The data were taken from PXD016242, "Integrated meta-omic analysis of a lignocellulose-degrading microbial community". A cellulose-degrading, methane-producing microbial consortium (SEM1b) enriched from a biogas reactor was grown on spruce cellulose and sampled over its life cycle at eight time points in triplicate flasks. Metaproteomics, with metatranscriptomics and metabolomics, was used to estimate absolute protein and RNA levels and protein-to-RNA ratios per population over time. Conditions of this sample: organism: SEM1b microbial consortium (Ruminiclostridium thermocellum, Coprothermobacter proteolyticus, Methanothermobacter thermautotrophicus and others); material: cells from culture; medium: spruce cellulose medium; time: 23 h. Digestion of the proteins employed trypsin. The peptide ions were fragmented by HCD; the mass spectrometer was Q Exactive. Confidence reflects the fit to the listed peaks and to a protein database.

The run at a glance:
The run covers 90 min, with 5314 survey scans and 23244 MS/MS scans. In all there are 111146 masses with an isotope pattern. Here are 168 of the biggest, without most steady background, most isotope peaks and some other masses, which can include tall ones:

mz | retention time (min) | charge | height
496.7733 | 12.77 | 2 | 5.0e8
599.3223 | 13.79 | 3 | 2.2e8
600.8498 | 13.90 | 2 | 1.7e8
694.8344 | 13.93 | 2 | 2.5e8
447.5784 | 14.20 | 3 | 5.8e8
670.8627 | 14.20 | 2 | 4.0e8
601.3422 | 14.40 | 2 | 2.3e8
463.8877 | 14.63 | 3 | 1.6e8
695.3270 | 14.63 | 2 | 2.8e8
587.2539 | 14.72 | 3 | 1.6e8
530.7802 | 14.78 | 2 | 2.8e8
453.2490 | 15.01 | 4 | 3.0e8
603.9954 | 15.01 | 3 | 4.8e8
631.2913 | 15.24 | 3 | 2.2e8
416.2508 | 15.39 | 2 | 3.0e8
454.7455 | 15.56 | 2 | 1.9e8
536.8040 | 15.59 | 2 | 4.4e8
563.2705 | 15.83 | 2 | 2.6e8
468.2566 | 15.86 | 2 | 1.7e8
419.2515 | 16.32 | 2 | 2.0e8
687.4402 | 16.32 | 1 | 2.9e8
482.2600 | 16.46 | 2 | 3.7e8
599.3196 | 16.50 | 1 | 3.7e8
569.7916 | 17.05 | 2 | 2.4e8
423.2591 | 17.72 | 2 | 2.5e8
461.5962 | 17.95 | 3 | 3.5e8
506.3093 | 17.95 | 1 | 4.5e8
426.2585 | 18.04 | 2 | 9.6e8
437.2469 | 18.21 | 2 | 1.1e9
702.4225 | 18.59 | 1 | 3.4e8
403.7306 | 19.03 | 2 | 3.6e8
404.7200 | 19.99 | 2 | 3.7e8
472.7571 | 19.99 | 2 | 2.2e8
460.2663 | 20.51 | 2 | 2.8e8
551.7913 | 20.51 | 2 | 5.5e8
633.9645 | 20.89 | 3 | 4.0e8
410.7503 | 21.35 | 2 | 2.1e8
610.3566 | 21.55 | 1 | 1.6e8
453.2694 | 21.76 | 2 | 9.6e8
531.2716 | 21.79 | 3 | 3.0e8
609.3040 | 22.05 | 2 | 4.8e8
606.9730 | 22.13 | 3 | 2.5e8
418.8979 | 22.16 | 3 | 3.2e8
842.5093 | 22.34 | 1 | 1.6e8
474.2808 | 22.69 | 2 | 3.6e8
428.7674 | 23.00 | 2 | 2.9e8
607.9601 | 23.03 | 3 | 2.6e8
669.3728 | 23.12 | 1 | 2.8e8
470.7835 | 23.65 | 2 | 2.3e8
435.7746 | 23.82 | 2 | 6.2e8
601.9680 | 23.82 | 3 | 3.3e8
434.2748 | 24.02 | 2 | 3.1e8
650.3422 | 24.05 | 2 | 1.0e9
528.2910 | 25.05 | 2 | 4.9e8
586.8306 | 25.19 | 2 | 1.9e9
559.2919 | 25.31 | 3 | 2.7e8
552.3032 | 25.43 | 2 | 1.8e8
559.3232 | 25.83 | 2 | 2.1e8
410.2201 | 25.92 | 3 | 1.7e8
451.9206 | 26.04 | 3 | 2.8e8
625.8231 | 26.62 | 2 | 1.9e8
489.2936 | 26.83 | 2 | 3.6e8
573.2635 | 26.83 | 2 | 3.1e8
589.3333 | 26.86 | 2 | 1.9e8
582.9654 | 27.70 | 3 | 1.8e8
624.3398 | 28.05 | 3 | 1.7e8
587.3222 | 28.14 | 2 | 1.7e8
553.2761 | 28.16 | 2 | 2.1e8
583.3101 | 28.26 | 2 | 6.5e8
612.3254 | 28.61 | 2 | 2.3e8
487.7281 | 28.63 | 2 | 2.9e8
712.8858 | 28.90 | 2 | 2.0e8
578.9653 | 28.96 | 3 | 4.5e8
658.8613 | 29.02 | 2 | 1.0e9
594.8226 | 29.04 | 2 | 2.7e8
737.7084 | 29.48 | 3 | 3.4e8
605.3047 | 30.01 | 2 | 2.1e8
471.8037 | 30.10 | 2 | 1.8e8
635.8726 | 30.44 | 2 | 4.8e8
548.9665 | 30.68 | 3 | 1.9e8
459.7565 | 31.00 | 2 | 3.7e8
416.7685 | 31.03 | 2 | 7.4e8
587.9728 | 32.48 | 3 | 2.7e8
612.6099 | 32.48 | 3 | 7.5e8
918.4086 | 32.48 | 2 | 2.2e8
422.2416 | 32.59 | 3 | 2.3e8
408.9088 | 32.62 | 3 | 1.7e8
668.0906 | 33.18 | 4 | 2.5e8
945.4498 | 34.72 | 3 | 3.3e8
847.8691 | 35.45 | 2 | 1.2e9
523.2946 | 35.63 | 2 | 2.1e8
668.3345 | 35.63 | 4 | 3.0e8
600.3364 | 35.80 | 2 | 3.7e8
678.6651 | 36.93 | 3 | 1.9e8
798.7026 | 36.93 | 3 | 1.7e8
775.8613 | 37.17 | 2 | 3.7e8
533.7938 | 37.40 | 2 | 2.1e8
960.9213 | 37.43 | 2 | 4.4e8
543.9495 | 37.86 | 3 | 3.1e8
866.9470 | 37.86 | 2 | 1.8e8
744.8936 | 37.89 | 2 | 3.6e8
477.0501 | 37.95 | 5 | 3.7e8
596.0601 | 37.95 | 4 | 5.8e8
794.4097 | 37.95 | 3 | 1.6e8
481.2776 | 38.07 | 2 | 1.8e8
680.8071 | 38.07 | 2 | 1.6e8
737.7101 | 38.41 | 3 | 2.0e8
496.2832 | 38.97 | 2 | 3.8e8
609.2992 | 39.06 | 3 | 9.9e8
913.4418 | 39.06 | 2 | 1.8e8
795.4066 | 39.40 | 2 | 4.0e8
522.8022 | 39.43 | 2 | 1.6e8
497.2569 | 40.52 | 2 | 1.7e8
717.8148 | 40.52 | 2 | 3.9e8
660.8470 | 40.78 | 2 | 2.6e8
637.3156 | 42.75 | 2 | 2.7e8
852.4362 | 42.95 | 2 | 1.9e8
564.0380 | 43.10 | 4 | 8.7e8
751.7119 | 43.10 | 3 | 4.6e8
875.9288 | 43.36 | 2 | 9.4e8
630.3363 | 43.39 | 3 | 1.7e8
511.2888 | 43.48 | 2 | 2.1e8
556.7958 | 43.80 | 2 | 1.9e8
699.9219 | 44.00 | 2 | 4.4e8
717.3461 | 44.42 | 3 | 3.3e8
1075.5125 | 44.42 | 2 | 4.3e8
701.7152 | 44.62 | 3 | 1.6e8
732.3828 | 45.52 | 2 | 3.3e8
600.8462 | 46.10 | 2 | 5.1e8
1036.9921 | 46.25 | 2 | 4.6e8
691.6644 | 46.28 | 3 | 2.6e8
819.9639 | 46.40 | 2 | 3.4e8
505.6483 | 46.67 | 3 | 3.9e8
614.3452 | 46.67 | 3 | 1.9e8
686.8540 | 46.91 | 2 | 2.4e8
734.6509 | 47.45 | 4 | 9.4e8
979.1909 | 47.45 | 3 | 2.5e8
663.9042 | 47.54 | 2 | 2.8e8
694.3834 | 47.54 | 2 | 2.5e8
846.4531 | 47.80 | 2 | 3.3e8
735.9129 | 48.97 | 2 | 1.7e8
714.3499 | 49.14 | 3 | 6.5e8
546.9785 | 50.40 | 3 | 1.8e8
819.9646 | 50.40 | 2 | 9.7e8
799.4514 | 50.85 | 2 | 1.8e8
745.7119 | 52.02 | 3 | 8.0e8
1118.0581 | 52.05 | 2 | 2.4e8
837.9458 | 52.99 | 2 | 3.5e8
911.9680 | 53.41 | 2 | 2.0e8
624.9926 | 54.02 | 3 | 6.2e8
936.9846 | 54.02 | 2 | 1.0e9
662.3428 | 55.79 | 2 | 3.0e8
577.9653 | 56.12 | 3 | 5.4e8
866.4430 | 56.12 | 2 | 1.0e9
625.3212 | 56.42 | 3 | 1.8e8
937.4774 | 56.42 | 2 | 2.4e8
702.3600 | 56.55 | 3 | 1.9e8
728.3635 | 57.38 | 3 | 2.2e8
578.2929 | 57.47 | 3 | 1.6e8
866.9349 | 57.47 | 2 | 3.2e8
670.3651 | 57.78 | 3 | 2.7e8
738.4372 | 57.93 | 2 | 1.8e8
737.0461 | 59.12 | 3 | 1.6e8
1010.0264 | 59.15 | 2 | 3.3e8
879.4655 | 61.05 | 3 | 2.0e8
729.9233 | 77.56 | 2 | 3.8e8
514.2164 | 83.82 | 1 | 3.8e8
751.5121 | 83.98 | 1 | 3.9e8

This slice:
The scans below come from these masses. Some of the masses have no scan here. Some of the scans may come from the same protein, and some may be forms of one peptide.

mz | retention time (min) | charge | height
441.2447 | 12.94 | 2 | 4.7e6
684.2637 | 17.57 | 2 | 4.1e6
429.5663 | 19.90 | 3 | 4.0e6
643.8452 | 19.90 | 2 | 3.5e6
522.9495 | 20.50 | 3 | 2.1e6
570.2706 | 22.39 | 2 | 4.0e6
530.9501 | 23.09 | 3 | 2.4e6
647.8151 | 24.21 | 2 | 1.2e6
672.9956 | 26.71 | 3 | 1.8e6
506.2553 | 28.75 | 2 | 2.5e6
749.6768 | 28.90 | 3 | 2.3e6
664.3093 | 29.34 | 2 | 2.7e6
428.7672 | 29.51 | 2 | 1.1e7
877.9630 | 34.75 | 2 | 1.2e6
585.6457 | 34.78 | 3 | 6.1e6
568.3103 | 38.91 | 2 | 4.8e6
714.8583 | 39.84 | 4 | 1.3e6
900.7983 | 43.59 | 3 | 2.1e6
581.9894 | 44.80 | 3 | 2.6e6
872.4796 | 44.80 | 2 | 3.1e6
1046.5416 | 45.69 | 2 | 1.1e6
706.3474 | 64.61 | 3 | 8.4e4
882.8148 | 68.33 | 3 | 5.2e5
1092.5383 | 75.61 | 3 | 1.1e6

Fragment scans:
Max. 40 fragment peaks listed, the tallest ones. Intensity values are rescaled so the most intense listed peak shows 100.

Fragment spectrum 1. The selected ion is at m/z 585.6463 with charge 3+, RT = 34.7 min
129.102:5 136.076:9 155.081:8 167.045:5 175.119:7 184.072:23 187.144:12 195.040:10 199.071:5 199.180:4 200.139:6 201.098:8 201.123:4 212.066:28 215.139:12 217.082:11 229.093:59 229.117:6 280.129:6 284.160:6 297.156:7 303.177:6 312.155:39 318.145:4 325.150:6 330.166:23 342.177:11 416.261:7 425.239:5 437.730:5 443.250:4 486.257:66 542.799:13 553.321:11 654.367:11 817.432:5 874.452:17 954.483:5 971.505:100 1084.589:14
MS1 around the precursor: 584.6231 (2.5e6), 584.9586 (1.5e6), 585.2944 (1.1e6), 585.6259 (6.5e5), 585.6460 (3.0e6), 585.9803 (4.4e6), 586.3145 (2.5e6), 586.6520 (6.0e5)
Identified fragments: 971.505 = y8, 486.257 = y8²⁺, 229.093 = b2, 312.155 = int IDT-H2O, 212.066 = b2-NH3, 330.166 = int IDT, 874.452 = y7, 1084.589 = y9, 542.799 = y9²⁺, 215.139 = int TI, 187.144 = int TI-CO, 342.177 = b3, 654.367 = y5, 217.082 = int DT, 553.321 = y4, 136.076 = Y immonium, 201.098 = a2, 155.081 = int PG, 175.119 = y1, 416.261 = y3, 229.117 = int ID, 325.150 = b3-NH3, 303.177 = y2, 817.432 = y6, 437.730 = y7²⁺, 954.483 = y8-NH3, 199.071 = int DT-H2O, 443.250 = int IDTI, 318.145 = int PGY, 201.123 = int ID-CO
Candidate peptides:
#1 NNIDTILPGYTHLQR [very strong]
Protein: Argininosuccinate lyase (argH, A3DBU0, Acetivibrio thermocellus)

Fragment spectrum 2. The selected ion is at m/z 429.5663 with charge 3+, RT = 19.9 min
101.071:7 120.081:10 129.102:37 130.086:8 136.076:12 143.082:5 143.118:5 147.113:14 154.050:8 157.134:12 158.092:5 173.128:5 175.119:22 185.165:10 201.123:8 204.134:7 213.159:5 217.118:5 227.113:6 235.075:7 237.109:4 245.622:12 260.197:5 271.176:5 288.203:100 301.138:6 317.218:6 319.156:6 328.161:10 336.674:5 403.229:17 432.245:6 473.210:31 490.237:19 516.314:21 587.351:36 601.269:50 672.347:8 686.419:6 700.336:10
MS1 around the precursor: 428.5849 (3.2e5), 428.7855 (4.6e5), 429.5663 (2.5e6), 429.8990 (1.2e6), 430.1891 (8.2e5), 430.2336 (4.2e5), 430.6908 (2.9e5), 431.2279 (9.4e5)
Identified fragments: 288.203 = y2, 601.269 = b5, 587.351 = y5, 473.210 = b4, 175.119 = y1, 516.314 = y4, 403.229 = y3, 700.336 = b6, 672.347 = a6, 101.071 = Q immonium, 301.138 = b5²⁺, 227.113 = b2-NH3, 686.419 = y6, 271.176 = y2-NH3, 158.092 = y1-NH3, 237.109 = b4²⁺
Candidate peptides:
#1 SRNDQVALDIR [very strong]
Protein: Argininosuccinate lyase (argH, A3DBU0, Acetivibrio thermocellus)

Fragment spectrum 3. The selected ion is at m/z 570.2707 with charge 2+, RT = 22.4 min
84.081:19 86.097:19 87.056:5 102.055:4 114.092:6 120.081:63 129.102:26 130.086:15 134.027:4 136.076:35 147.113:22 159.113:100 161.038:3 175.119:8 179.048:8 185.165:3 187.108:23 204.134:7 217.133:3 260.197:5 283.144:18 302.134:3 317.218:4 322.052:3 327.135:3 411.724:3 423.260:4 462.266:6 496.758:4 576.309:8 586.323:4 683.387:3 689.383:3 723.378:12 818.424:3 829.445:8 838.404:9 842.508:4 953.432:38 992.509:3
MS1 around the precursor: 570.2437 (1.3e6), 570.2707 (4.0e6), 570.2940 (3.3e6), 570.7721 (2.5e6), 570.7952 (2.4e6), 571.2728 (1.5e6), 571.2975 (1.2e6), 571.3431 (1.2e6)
Identified fragments: 159.113 = a2, 120.081 = F immonium, 953.432 = y8, 187.108 = b2, 86.097 = L/I immonium, 723.378 = y6, 838.404 = y7, 175.119 = y1, 576.309 = y5, 462.266 = y4, 87.056 = N immonium, 302.134 = b3
Candidate peptides:
#1 SVDDFNSSIR [very strong]
Protein: Argininosuccinate lyase (argH, A3DBU0, Acetivibrio thermocellus)

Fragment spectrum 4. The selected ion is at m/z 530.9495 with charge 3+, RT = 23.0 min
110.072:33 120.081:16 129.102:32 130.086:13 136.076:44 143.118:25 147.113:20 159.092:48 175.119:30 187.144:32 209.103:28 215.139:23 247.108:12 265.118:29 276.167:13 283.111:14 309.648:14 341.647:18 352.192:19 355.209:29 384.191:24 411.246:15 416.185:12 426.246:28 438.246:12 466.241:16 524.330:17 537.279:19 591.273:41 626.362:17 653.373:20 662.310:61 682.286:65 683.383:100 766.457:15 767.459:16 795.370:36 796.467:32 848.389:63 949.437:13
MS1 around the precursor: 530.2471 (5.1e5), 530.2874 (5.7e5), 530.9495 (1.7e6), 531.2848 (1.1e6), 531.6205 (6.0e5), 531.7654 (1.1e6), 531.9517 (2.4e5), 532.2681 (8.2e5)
Identified fragments: 683.383 = y7, 682.286 = b5, 136.076 = Y immonium, 795.370 = b6, 110.072 = H immonium, 129.102 = y1-H2O, 796.467 = y8, 355.209 = y3, 209.103 = int AH, 426.246 = y4, 147.113 = y1, 341.647 = b5²⁺, 626.362 = y6, 283.111 = a2, 130.086 = y1-NH3, 247.108 = b2-CH4SO
Candidate peptides:
#1 M(+15.99)YKQDILGSIAHAK [very strong]
Protein: Argininosuccinate lyase (argH, A3DBU0, Acetivibrio thermocellus)

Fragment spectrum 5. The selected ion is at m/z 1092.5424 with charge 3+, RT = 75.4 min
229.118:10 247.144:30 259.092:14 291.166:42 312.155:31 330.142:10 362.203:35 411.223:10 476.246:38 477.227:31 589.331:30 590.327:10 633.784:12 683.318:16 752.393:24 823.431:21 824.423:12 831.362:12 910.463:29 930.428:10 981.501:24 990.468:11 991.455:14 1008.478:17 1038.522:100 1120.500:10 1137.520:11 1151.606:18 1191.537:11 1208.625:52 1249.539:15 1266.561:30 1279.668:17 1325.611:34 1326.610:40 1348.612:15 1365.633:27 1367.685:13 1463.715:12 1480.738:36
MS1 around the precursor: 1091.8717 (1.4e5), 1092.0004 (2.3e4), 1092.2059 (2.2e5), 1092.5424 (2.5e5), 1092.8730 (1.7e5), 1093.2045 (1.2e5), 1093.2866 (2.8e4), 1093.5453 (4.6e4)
Identified fragments: none made
Candidate peptides: unidentified

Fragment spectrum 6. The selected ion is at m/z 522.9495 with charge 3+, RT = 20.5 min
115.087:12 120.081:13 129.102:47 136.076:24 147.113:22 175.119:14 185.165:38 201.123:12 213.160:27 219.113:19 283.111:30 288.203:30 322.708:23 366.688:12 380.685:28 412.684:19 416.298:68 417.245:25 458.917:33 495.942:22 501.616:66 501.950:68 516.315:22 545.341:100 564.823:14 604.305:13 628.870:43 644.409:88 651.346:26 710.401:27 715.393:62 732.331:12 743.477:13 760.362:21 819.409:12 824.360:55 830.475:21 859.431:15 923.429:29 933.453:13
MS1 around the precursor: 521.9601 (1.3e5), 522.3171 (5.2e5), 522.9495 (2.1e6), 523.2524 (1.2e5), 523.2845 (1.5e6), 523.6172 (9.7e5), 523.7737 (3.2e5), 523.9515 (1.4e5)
Identified fragments: 545.341 = y4, 644.409 = y5, 416.298 = y3, 501.950 = precursor-CH4SO³⁺ iso1, 501.616 = precursor-CH4SO³⁺, 824.360 = b6, 129.102 = y1-H2O, 628.870 = y10²⁺, 283.111 = a2, 923.429 = b7, 710.401 = y11²⁺, 136.076 = Y immonium, 322.708 = y5²⁺, 147.113 = y1, 760.362 = b6-CH4SO, 412.684 = b6²⁺, 859.431 = b7-CH4SO, 743.477 = y6
Candidate peptides:
#1 M(+15.99)YLRDEVVEIRK [very strong]
Protein: Argininosuccinate lyase (argH, A3DBU0, Acetivibrio thermocellus)

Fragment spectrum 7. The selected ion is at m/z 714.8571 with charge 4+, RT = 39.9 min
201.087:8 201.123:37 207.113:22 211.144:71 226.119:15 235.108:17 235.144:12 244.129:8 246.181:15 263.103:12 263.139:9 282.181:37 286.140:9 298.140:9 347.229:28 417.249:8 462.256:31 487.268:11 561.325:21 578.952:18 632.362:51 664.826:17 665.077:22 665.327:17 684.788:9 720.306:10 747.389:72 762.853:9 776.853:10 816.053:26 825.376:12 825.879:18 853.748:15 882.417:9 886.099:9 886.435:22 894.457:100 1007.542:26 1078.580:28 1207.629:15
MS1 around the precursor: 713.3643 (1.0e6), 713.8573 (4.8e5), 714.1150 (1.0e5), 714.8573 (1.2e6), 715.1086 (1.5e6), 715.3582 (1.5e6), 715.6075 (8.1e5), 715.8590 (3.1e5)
Identified fragments: 894.457 = y8, 747.389 = y7, 211.144 = int LP, 632.362 = y6, 201.123 = b2, 282.181 = int PLA, 462.256 = y4, 347.229 = y3, 1078.580 = y10, 1007.542 = y9, 816.053 = y21³⁺, 886.435 = y23³⁺ iso1, 665.077 = y23⁴⁺ iso1, 207.113 = int AY-CO, 561.325 = y5, 665.327 = y23⁴⁺ iso2, 235.108 = int AY, 664.826 = y23⁴⁺, 853.748 = y22³⁺, 246.181 = y2, 1207.629 = y11, 263.103 = int FD, 886.099 = y23³⁺, 286.140 = int DAV, 244.129 = int KD, 201.087 = int EA
Candidate peptides:
#1 SLPLAYNKDM(+15.99)QEDKEAIFDAVDTVK [very strong]
Protein: Argininosuccinate lyase (argH, A3DBU0, Acetivibrio thermocellus)

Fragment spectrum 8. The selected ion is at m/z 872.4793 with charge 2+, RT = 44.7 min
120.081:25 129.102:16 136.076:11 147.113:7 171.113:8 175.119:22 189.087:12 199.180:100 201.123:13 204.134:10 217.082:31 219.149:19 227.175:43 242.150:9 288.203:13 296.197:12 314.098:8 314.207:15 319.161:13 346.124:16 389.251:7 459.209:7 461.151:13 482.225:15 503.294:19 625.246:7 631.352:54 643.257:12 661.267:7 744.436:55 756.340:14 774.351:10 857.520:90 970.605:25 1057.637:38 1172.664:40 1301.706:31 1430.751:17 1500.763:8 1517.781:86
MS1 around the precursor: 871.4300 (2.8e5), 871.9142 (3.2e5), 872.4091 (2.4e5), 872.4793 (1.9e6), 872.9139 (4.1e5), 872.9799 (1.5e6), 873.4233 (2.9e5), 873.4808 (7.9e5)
Identified fragments: 199.180 = a2, 857.520 = y7, 1517.781 = y13, 744.436 = y6, 631.352 = y5, 227.175 = b2, 1172.664 = y10, 1057.637 = y9, 1301.706 = y11, 217.082 = int SE, 970.605 = y8, 175.119 = y1, 503.294 = y4, 1430.751 = y12, 346.124 = int SEE, 314.207 = b3, 756.340 = b7-H2O, 288.203 = y2, 201.123 = int IS, 461.151 = int SEED, 189.087 = int SE-CO, 296.197 = b3-H2O, 774.351 = b7, 242.150 = int IQ, 1500.763 = y13-NH3, 389.251 = y3, 459.209 = int ISEE
Candidate peptides:
#1 IISEEDSILIQNTLR [very strong]
Protein: Argininosuccinate lyase (argH, A3DBU0, Acetivibrio thermocellus)

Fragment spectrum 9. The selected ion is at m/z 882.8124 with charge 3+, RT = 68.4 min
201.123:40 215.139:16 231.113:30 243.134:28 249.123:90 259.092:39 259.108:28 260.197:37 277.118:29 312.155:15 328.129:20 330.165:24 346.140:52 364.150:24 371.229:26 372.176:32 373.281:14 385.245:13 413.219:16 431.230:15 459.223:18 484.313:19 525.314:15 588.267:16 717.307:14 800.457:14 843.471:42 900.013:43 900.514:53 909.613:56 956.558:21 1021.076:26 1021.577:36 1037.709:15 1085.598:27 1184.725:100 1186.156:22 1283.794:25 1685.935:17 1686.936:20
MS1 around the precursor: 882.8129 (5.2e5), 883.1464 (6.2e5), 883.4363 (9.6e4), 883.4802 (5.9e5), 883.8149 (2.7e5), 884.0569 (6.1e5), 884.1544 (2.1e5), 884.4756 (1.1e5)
Identified fragments: 249.123 = a2, 909.613 = y8, 900.514 = y16²⁺ iso1, 346.140 = b3-H2O, 900.013 = y16²⁺, 843.471 = y15²⁺, 201.123 = int SL, 259.092 = int EE, 260.197 = y2, 1021.577 = y18²⁺ iso1, 372.176 = int LEE, 277.118 = b2, 259.108 = b2-H2O, 243.134 = int LE, 1085.598 = y19²⁺, 1021.076 = y18²⁺, 364.150 = b3, 330.165 = int SLE, 956.558 = y17²⁺, 1686.936 = y15 iso1, 459.223 = b4-H2O, 1685.935 = y15, 588.267 = b5-H2O, 215.139 = int LE-CO, 1037.709 = y9, 312.155 = int SLE-H2O, 717.307 = b6-H2O, 373.281 = y3
Candidate peptides:
#1 EFSLEEILSSSEEEKPVLNLILK [very strong]
Protein: Translation initiation factor IF-2 (infB, B5Y928, Coprothermobacter proteolyticus)

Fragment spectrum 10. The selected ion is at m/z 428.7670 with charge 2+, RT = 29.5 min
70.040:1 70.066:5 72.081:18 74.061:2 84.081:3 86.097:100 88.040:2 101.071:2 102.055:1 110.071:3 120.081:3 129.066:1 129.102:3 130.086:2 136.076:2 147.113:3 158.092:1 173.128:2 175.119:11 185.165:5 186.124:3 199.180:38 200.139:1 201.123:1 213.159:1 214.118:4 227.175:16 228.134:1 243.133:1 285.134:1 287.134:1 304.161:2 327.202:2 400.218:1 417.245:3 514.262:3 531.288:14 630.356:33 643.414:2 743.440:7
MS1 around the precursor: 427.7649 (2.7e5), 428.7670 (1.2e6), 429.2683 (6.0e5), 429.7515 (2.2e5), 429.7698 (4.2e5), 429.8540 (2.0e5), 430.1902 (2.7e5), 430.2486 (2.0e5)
Identified fragments: 86.097 = L/I immonium, 199.180 = a2, 630.356 = y5, 72.081 = V immonium, 227.175 = b2, 531.288 = y4, 175.119 = y1, 743.440 = y6, 185.165 = int LV-CO, 214.118 = int VN, 417.245 = y3, 186.124 = int VN-CO, 514.262 = y4-NH3, 304.161 = y2, 327.202 = int LVN, 287.134 = y2-NH3, 200.139 = int NL-CO, 213.159 = int LV, 158.092 = y1-NH3, 400.218 = y3-NH3, 102.055 = E immonium, 243.133 = int LE, 228.134 = int NL
Candidate peptides:
#1 LLVNLER [very strong]
Protein: Argininosuccinate lyase (argH, A3DBU0, Acetivibrio thermocellus)

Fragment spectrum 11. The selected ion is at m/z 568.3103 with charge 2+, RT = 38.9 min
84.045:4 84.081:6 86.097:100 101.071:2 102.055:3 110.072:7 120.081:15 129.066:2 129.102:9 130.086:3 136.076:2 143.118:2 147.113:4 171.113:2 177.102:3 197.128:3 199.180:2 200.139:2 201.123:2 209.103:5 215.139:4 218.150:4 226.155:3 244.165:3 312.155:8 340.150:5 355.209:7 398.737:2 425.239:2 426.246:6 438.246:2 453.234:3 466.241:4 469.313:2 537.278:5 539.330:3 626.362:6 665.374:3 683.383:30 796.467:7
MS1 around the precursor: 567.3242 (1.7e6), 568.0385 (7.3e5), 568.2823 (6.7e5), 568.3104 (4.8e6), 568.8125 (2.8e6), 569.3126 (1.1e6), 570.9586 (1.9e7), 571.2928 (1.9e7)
Against scan 4, the neutral mass is about 455.22 Da lighter. Shared peaks include scan 4's y1, y3, y4, y6, y7 and y8. Moved by the same mass: that scan's b6 to 340.150 (b3 here).
Identified fragments: 86.097 = L/I immonium, 683.383 = y7, 129.102 = y1-H2O, 312.155 = a3, 355.209 = y3, 796.467 = y8, 110.072 = H immonium, 626.362 = y6, 426.246 = y4, 84.081 = K-NH3 immonium, 209.103 = int AH, 340.150 = b3, 84.045 = a1, 147.113 = y1, 218.150 = y2, 130.086 = y1-NH3, 539.330 = y5, 665.374 = y7-H2O, 453.234 = b4, 398.737 = y8²⁺, 101.071 = Q immonium, 171.113 = int LG, 425.239 = a4, 143.118 = int LG-CO, 201.123 = y2-NH3, 200.139 = y2-H2O
Candidate peptides:
#1 (-17.03)-QDILGSIAHAK [very strong]
Protein: Argininosuccinate lyase (argH, A3DBU0, Acetivibrio thermocellus)

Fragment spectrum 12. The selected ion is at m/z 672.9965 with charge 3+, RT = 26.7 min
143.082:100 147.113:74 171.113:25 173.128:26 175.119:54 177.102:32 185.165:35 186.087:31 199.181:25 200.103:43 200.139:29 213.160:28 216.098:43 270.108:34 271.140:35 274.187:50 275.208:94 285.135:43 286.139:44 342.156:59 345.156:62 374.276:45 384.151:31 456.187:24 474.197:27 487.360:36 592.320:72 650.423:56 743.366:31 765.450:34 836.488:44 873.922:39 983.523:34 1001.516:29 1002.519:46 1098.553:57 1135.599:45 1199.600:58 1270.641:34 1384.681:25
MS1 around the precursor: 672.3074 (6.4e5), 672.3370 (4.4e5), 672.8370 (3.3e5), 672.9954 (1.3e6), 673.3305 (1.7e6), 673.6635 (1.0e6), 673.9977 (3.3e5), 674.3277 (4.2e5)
Identified fragments: 143.082 = b2, 275.208 = y2, 147.113 = y1, 1199.600 = y10, 1098.553 = y9, 650.423 = y5, 374.276 = y3, 1135.599 = y10-CH4SO, 836.488 = y7, 200.103 = int AQ, 216.098 = int TN, 873.922 = y16²⁺, 487.360 = y4, 271.140 = b3, 185.165 = int LV-CO, 1270.641 = y11, 765.450 = y6, 983.523 = y8, 743.366 = y13²⁺, 186.087 = int QG, 213.160 = int LV, 1384.681 = y12
Candidate peptides:
#1 AAQGGFTNATDM(+15.99)ADYLVKK [very strong]
Protein: Argininosuccinate lyase (argH, A3DBU0, Acetivibrio thermocellus)

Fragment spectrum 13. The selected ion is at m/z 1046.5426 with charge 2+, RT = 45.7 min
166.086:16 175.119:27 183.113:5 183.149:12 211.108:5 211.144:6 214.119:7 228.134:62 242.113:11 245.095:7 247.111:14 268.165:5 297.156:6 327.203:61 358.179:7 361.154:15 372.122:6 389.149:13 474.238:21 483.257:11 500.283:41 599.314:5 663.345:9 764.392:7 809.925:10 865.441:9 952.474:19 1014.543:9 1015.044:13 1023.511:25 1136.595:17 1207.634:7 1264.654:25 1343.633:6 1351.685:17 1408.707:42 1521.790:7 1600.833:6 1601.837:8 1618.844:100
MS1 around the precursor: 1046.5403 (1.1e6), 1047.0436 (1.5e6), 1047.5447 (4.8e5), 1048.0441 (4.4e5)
Identified fragments: 1618.844 = y16, 228.134 = b2, 327.203 = b3, 1408.707 = y14, 500.283 = y4, 175.119 = y1, 1264.654 = y12, 1023.511 = y9, 474.238 = b4, 952.474 = y8, 1136.595 = y10, 1351.685 = y13, 361.154 = int NVM(+15.99), 247.111 = int VM(+15.99), 1015.044 = precursor-CH4SO²⁺ iso1, 183.149 = int PL-CO, 483.257 = y4-NH3, 809.925 = y16²⁺, 663.345 = y5, 1014.543 = precursor-CH4SO²⁺, 865.441 = y7, 1601.837 = y16-H2O iso1, 1521.790 = y15, 1207.634 = y11, 214.119 = int NV, 764.392 = y6, 245.095 = int M(+15.99)P, 358.179 = int M(+15.99)PL, 1600.833 = y16-H2O, 211.144 = int PL, 211.108 = b2-NH3, 268.165 = int PLG
Candidate peptides:
#1 INVM(+15.99)PLGSGALASTTYPLDR [very strong]
Protein: Argininosuccinate lyase (argH, A3DBU0, Acetivibrio thermocellus)

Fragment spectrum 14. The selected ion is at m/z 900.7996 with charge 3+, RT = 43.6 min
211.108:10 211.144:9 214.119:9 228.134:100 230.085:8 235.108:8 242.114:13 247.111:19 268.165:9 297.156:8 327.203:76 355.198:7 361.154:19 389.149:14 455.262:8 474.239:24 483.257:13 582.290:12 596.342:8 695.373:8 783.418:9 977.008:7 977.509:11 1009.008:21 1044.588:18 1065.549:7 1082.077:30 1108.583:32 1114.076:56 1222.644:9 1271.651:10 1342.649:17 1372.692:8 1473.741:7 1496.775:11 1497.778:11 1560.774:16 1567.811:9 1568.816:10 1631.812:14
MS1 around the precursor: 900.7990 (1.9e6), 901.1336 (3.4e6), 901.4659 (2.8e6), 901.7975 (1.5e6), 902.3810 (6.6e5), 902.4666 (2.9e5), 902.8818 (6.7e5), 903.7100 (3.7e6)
Against scan 13, the neutral mass is about 608.31 Da heavier. The peaks in common include that scan's b2, b3 and b4. Shifted by that mass: that scan's y1 to 783.418 (y6 here), y4 to 1108.583 (y9 here), y5 to 1271.651 (y10 here), y6 to 1372.692 (y11 here), y7 to 1473.741 (y12 here).
Identified fragments: 228.134 = b2, 327.203 = b3, 1114.076 = y21²⁺, 1108.583 = y9, 1082.077 = y21-CH4SO²⁺, 474.239 = b4, 1009.008 = y19²⁺, 247.111 = int VM(+15.99), 361.154 = int NVM(+15.99), 1044.588 = y9-CH4SO, 1560.774 = y13, 1631.812 = y14, 483.257 = int PLGSGA, 1497.778 = y13-CH4SO iso1, 977.509 = y19-CH4SO²⁺ iso1, 1496.775 = y13-CH4SO, 1568.816 = y14-CH4SO iso1, 1271.651 = y10, 211.108 = b2-NH3, 211.144 = int PL, 783.418 = y6, 268.165 = int PLG, 1567.811 = y14-CH4SO, 214.119 = int NV, 1372.692 = y11, 977.008 = y19-CH4SO²⁺, 1065.549 = y20²⁺, 355.198 = int PLGS, 1473.741 = y12
Candidate peptides:
#1 INVM(+15.99)PLGSGALASTTYPLDRYM(+15.99)VAK [very strong]
Protein: Argininosuccinate lyase (argH, A3DBU0, Acetivibrio thermocellus)

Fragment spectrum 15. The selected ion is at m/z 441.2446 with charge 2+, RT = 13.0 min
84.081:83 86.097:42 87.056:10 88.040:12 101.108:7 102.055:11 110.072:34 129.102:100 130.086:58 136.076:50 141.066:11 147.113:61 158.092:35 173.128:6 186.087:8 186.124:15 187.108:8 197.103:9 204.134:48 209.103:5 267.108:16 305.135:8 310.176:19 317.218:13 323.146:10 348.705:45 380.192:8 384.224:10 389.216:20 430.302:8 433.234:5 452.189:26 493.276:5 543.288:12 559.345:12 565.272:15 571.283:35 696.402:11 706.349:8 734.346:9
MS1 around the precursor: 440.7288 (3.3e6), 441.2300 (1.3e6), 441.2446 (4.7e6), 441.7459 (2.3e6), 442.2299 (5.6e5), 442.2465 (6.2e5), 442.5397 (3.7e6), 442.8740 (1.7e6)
Identified fragments: 129.102 = y1-H2O, 84.081 = K-NH3 immonium, 147.113 = y1, 130.086 = y1-NH3, 204.134 = y2, 348.705 = y6²⁺, 86.097 = L/I immonium, 158.092 = a2, 110.072 = H immonium, 452.189 = b4, 267.108 = int HE, 565.272 = b5, 186.124 = y2-H2O, 317.218 = y3, 559.345 = y5, 696.402 = y6, 102.055 = E immonium, 323.146 = b3, 87.056 = a1, 384.224 = y7²⁺, 380.192 = int HEI, 430.302 = y4, 186.087 = b2, 305.135 = b3-H2O, 187.108 = y2-NH3, 101.108 = K immonium, 493.276 = int HEII, 209.103 = int AH
Candidate peptides:
#1 NAHEIIGK [very strong]
Protein: Argininosuccinate lyase (argH, A3DBU0, Acetivibrio thermocellus)

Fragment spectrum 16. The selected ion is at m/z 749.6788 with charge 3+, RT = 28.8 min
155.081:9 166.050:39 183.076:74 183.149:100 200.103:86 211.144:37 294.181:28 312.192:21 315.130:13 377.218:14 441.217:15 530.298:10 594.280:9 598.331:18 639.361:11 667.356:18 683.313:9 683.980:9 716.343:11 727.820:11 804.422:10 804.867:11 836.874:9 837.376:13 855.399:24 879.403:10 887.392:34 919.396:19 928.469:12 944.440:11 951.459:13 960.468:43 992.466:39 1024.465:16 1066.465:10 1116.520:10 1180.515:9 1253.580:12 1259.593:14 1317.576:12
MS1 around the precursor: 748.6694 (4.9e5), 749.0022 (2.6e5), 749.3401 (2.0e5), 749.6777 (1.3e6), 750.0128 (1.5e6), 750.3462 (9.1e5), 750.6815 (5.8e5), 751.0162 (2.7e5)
Identified fragments: 200.103 = b2, 183.076 = b2-NH3, 992.466 = y16-CH4SO²⁺, 887.392 = y14-CH4SO²⁺, 294.181 = y2, 312.192 = int PIT, 919.396 = y14²⁺, 667.356 = int PITFAH, 1024.465 = y16²⁺, 441.217 = y3, 377.218 = y3-CH4SO, 1317.576 = y10-CH4SO, 716.343 = y5, 879.403 = y6, 530.298 = int PITFA, 1180.515 = y9-CH4SO, 683.313 = y16³⁺
Candidate peptides:
#1 AQPITFAHHMM(+31.99)AYFQM(+15.99)FK [very weak]
#2 AQPITFAHHM(+31.99)MAYFQM(+15.99)FK [very weak]
Protein: Argininosuccinate lyase (argH, A3DBU0, Acetivibrio thermocellus), if the peptide is right

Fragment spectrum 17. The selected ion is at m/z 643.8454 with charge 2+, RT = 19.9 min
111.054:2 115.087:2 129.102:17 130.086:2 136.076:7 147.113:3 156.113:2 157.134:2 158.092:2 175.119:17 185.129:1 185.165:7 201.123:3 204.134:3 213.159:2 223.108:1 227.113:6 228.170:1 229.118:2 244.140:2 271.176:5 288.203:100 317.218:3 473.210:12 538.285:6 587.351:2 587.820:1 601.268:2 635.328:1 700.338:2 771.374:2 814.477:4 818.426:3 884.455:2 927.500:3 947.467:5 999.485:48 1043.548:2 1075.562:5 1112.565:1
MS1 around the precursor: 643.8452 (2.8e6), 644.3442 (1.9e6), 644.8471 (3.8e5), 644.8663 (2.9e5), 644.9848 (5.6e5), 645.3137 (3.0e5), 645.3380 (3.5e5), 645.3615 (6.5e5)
Same neutral mass as scan 2, at another charge and at about the same time. Shared peaks include scan 2's b4, b5, b6, y1, y2 and y5.
Identified fragments: 288.203 = y2, 999.485 = b9, 175.119 = y1, 473.210 = b4, 227.113 = b2-NH3, 271.176 = y2-NH3, 814.477 = y7, 201.123 = int LD-CO, 158.092 = y1-NH3, 244.140 = b2, 771.374 = b7, 587.351 = y5, 157.134 = int AL-CO, 1043.548 = y9, 229.118 = int LD, 700.338 = b6, 884.455 = b8, 601.268 = b5, 635.328 = precursor-NH3²⁺, 1112.565 = b10, 185.129 = int AL
Candidate peptides:
#1 SRNDQVALDIR [very strong]
Protein: Argininosuccinate lyase (argH, A3DBU0, Acetivibrio thermocellus)

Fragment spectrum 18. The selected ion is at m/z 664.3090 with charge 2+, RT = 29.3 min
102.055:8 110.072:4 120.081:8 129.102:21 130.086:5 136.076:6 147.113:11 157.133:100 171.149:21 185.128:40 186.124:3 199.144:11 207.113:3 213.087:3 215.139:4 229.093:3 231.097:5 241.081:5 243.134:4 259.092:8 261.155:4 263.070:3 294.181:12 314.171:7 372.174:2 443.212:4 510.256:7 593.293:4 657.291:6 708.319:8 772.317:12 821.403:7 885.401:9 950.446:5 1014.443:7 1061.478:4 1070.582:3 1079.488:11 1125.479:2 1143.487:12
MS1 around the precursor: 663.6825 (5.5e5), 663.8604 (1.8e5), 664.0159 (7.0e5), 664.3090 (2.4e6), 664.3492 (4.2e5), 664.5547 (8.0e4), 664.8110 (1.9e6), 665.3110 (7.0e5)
Identified fragments: 157.133 = a2, 185.128 = b2, 129.102 = y1-H2O, 772.317 = y6, 1143.487 = y9, 294.181 = y2, 1079.488 = y9-CH4SO, 147.113 = y1, 885.401 = y7, 259.092 = int EE, 120.081 = F immonium, 102.055 = E immonium, 708.319 = y6-CH4SO, 1014.443 = y8, 314.171 = b3, 510.256 = y4, 821.403 = y7-CH4SO, 657.291 = y5, 950.446 = y8-CH4SO, 130.086 = y1-NH3, 241.081 = int EE-H2O, 231.097 = int EE-CO, 243.134 = int IE, 593.293 = y5-CH4SO, 215.139 = int IE-CO, 443.212 = b4, 263.070 = int DM(+15.99), 1125.479 = y9-H2O, 372.174 = int IEE
Candidate peptides:
#1 AIEELDM(+15.99)SEFK [very strong]
Protein: Argininosuccinate lyase (argH, A3DBU0, Acetivibrio thermocellus)

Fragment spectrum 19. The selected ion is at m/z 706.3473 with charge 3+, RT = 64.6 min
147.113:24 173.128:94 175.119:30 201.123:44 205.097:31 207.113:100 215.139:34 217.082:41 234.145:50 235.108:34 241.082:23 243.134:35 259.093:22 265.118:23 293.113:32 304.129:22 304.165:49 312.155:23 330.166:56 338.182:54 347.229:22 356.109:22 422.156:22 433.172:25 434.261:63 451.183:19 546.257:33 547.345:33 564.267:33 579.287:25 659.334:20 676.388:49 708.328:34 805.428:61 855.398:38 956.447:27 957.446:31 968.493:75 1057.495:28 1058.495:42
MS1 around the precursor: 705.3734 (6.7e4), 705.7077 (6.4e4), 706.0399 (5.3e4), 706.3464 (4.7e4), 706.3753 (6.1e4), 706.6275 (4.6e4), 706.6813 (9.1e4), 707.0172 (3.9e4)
Identified fragments: 207.113 = a2, 173.128 = int IS-CO, 968.493 = y8, 434.261 = y4, 805.428 = y7, 330.166 = int SEL, 234.145 = y2, 676.388 = y6, 201.123 = int IS, 217.082 = int SE, 243.134 = int EL, 215.139 = int EL-CO, 235.108 = b2, 547.345 = y5, 546.257 = b5-H2O, 564.267 = b5, 293.113 = int YE, 433.172 = b4-H2O, 147.113 = y1, 312.155 = int SEL-H2O, 265.118 = int YE-CO, 241.082 = int EE-H2O, 304.129 = b3-H2O, 259.093 = int EE, 347.229 = y3, 422.156 = int YEE, 659.334 = b6-H2O, 451.183 = b4
Candidate peptides:
#1 SFSELIEEDVYEEISLSK [very strong]
Protein: Argininosuccinate lyase (argH, A3DBU0, Acetivibrio thermocellus)
Probably co-isolated: FGVIVGSGIGGITTFEEQFR (3+, m/z 705.37): 175.119 = y1, 205.097 = b2, 304.165 = b3, 579.287 = y4, 708.328 = y5, 855.398 = y6, 956.447 = y7, 1057.495 = y8

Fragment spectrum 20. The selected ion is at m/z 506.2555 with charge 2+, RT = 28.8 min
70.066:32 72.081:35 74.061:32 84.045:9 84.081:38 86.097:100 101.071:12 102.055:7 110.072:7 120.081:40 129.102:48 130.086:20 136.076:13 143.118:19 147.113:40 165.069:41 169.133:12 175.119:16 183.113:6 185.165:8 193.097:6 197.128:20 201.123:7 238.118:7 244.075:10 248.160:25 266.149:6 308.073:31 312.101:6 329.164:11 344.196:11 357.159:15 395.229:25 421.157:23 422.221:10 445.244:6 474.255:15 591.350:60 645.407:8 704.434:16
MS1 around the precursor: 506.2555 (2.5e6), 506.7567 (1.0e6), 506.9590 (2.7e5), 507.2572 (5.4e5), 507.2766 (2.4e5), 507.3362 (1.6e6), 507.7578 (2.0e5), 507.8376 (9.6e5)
Identified fragments: 86.097 = L/I immonium, 591.350 = y5, 129.102 = y1-H2O, 120.081 = F immonium, 147.113 = y1, 84.081 = K-NH3 immonium, 72.081 = V immonium, 70.066 = P immonium, 74.061 = T immonium, 308.073 = b2, 248.160 = y2, 395.229 = y3, 421.157 = b3, 130.086 = y1-NH3, 197.128 = int PV, 704.434 = y6, 474.255 = precursor-CH4SO²⁺, 357.159 = b3-CH4SO, 169.133 = int PV-CO, 344.196 = int PVF, 244.075 = b2-CH4SO, 445.244 = int PVFT
Candidate peptides:
#1 M(+15.99)C(+57.02)LPVFTK [very strong]
Protein: Argininosuccinate lyase (argH, A3DBU0, Acetivibrio thermocellus)

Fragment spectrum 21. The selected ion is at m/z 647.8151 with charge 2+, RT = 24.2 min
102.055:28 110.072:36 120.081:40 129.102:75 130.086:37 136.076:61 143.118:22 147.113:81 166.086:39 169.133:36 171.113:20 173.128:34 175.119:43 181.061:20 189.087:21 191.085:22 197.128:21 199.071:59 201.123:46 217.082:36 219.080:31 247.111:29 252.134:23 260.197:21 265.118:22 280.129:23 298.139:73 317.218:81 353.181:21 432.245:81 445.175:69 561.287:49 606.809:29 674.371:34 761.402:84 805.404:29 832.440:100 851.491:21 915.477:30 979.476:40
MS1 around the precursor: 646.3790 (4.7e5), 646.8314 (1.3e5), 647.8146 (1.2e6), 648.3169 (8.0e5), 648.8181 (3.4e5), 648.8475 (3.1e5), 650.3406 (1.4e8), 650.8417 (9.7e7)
Identified fragments: 832.440 = y8, 761.402 = y7, 432.245 = y4, 147.113 = y1, 317.218 = y3, 129.102 = y1-H2O, 298.139 = b3-H2O, 445.175 = b4-H2O, 199.071 = b2-H2O, 561.287 = y5, 201.123 = int SI, 979.476 = y9, 130.086 = y1-NH3, 217.082 = b2, 173.128 = int SI-CO, 674.371 = y6, 219.080 = int M(+15.99)A, 915.477 = y9-CH4SO, 247.111 = int VM(+15.99), 102.055 = a1, 143.118 = int GL-CO, 191.085 = int M(+15.99)A-CO, 260.197 = y2, 189.087 = a2, 171.113 = int GL
Candidate peptides:
#1 ESVM(+15.99)ASIEN(+0.98)GLK [very strong]
Protein: Argininosuccinate lyase (argH, A3DBU0, Acetivibrio thermocellus)

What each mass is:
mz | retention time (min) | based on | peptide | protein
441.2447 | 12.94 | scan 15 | NAHEIIGK | argH
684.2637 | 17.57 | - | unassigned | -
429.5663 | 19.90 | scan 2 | SRNDQVALDIR | argH
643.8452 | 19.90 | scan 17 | SRNDQVALDIR | argH
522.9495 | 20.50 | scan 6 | M(+15.99)YLRDEVVEIRK | argH
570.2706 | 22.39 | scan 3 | SVDDFNSSIR | argH
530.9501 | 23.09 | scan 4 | M(+15.99)YKQDILGSIAHAK | argH
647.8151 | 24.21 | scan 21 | ESVM(+15.99)ASIEN(+0.98)GLK | argH
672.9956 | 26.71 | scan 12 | AAQGGFTNATDM(+15.99)ADYLVKK | argH
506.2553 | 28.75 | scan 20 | M(+15.99)C(+57.02)LPVFTK | argH
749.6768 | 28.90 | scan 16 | AQPITFAHHMM(+31.99)AYFQM(+15.99)FK (only a guess) | argH, if the peptide is right
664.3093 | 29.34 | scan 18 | AIEELDM(+15.99)SEFK | argH
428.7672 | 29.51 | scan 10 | LLVNLER | argH
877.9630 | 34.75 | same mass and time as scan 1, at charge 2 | NNIDTILPGYTHLQR | argH
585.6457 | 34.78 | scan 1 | NNIDTILPGYTHLQR | argH
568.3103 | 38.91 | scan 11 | (-17.03)-QDILGSIAHAK | argH
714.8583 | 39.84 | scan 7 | SLPLAYNKDM(+15.99)QEDKEAIFDAVDTVK | argH
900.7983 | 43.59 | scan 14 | INVM(+15.99)PLGSGALASTTYPLDRYM(+15.99)VAK | argH
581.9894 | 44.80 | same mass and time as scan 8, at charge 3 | IISEEDSILIQNTLR | argH
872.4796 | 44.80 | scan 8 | IISEEDSILIQNTLR | argH
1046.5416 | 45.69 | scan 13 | INVM(+15.99)PLGSGALASTTYPLDR | argH
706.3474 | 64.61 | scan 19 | SFSELIEEDVYEEISLSK | argH
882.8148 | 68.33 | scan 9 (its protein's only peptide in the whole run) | EFSLEEILSSSEEEKPVLNLILK | infB (rests on one peptide)
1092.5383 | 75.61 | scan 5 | unassigned | -

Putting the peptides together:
- Scans 1, 2, 3, 4, 6, 7, 8, 10, 11, 12, 13, 14, 15, 17, 18, 19, 20 and 21: 17 peptides of Argininosuccinate lyase (argH, A3DBU0, Acetivibrio thermocellus). These scans cover residues 15-24, 29-42, 49-63, 107-136, 144-158, 189-213, 311-343, 358-376, 382-389, 400-428 and 442-453 of its 458 residues. Scan 16 may belong here too.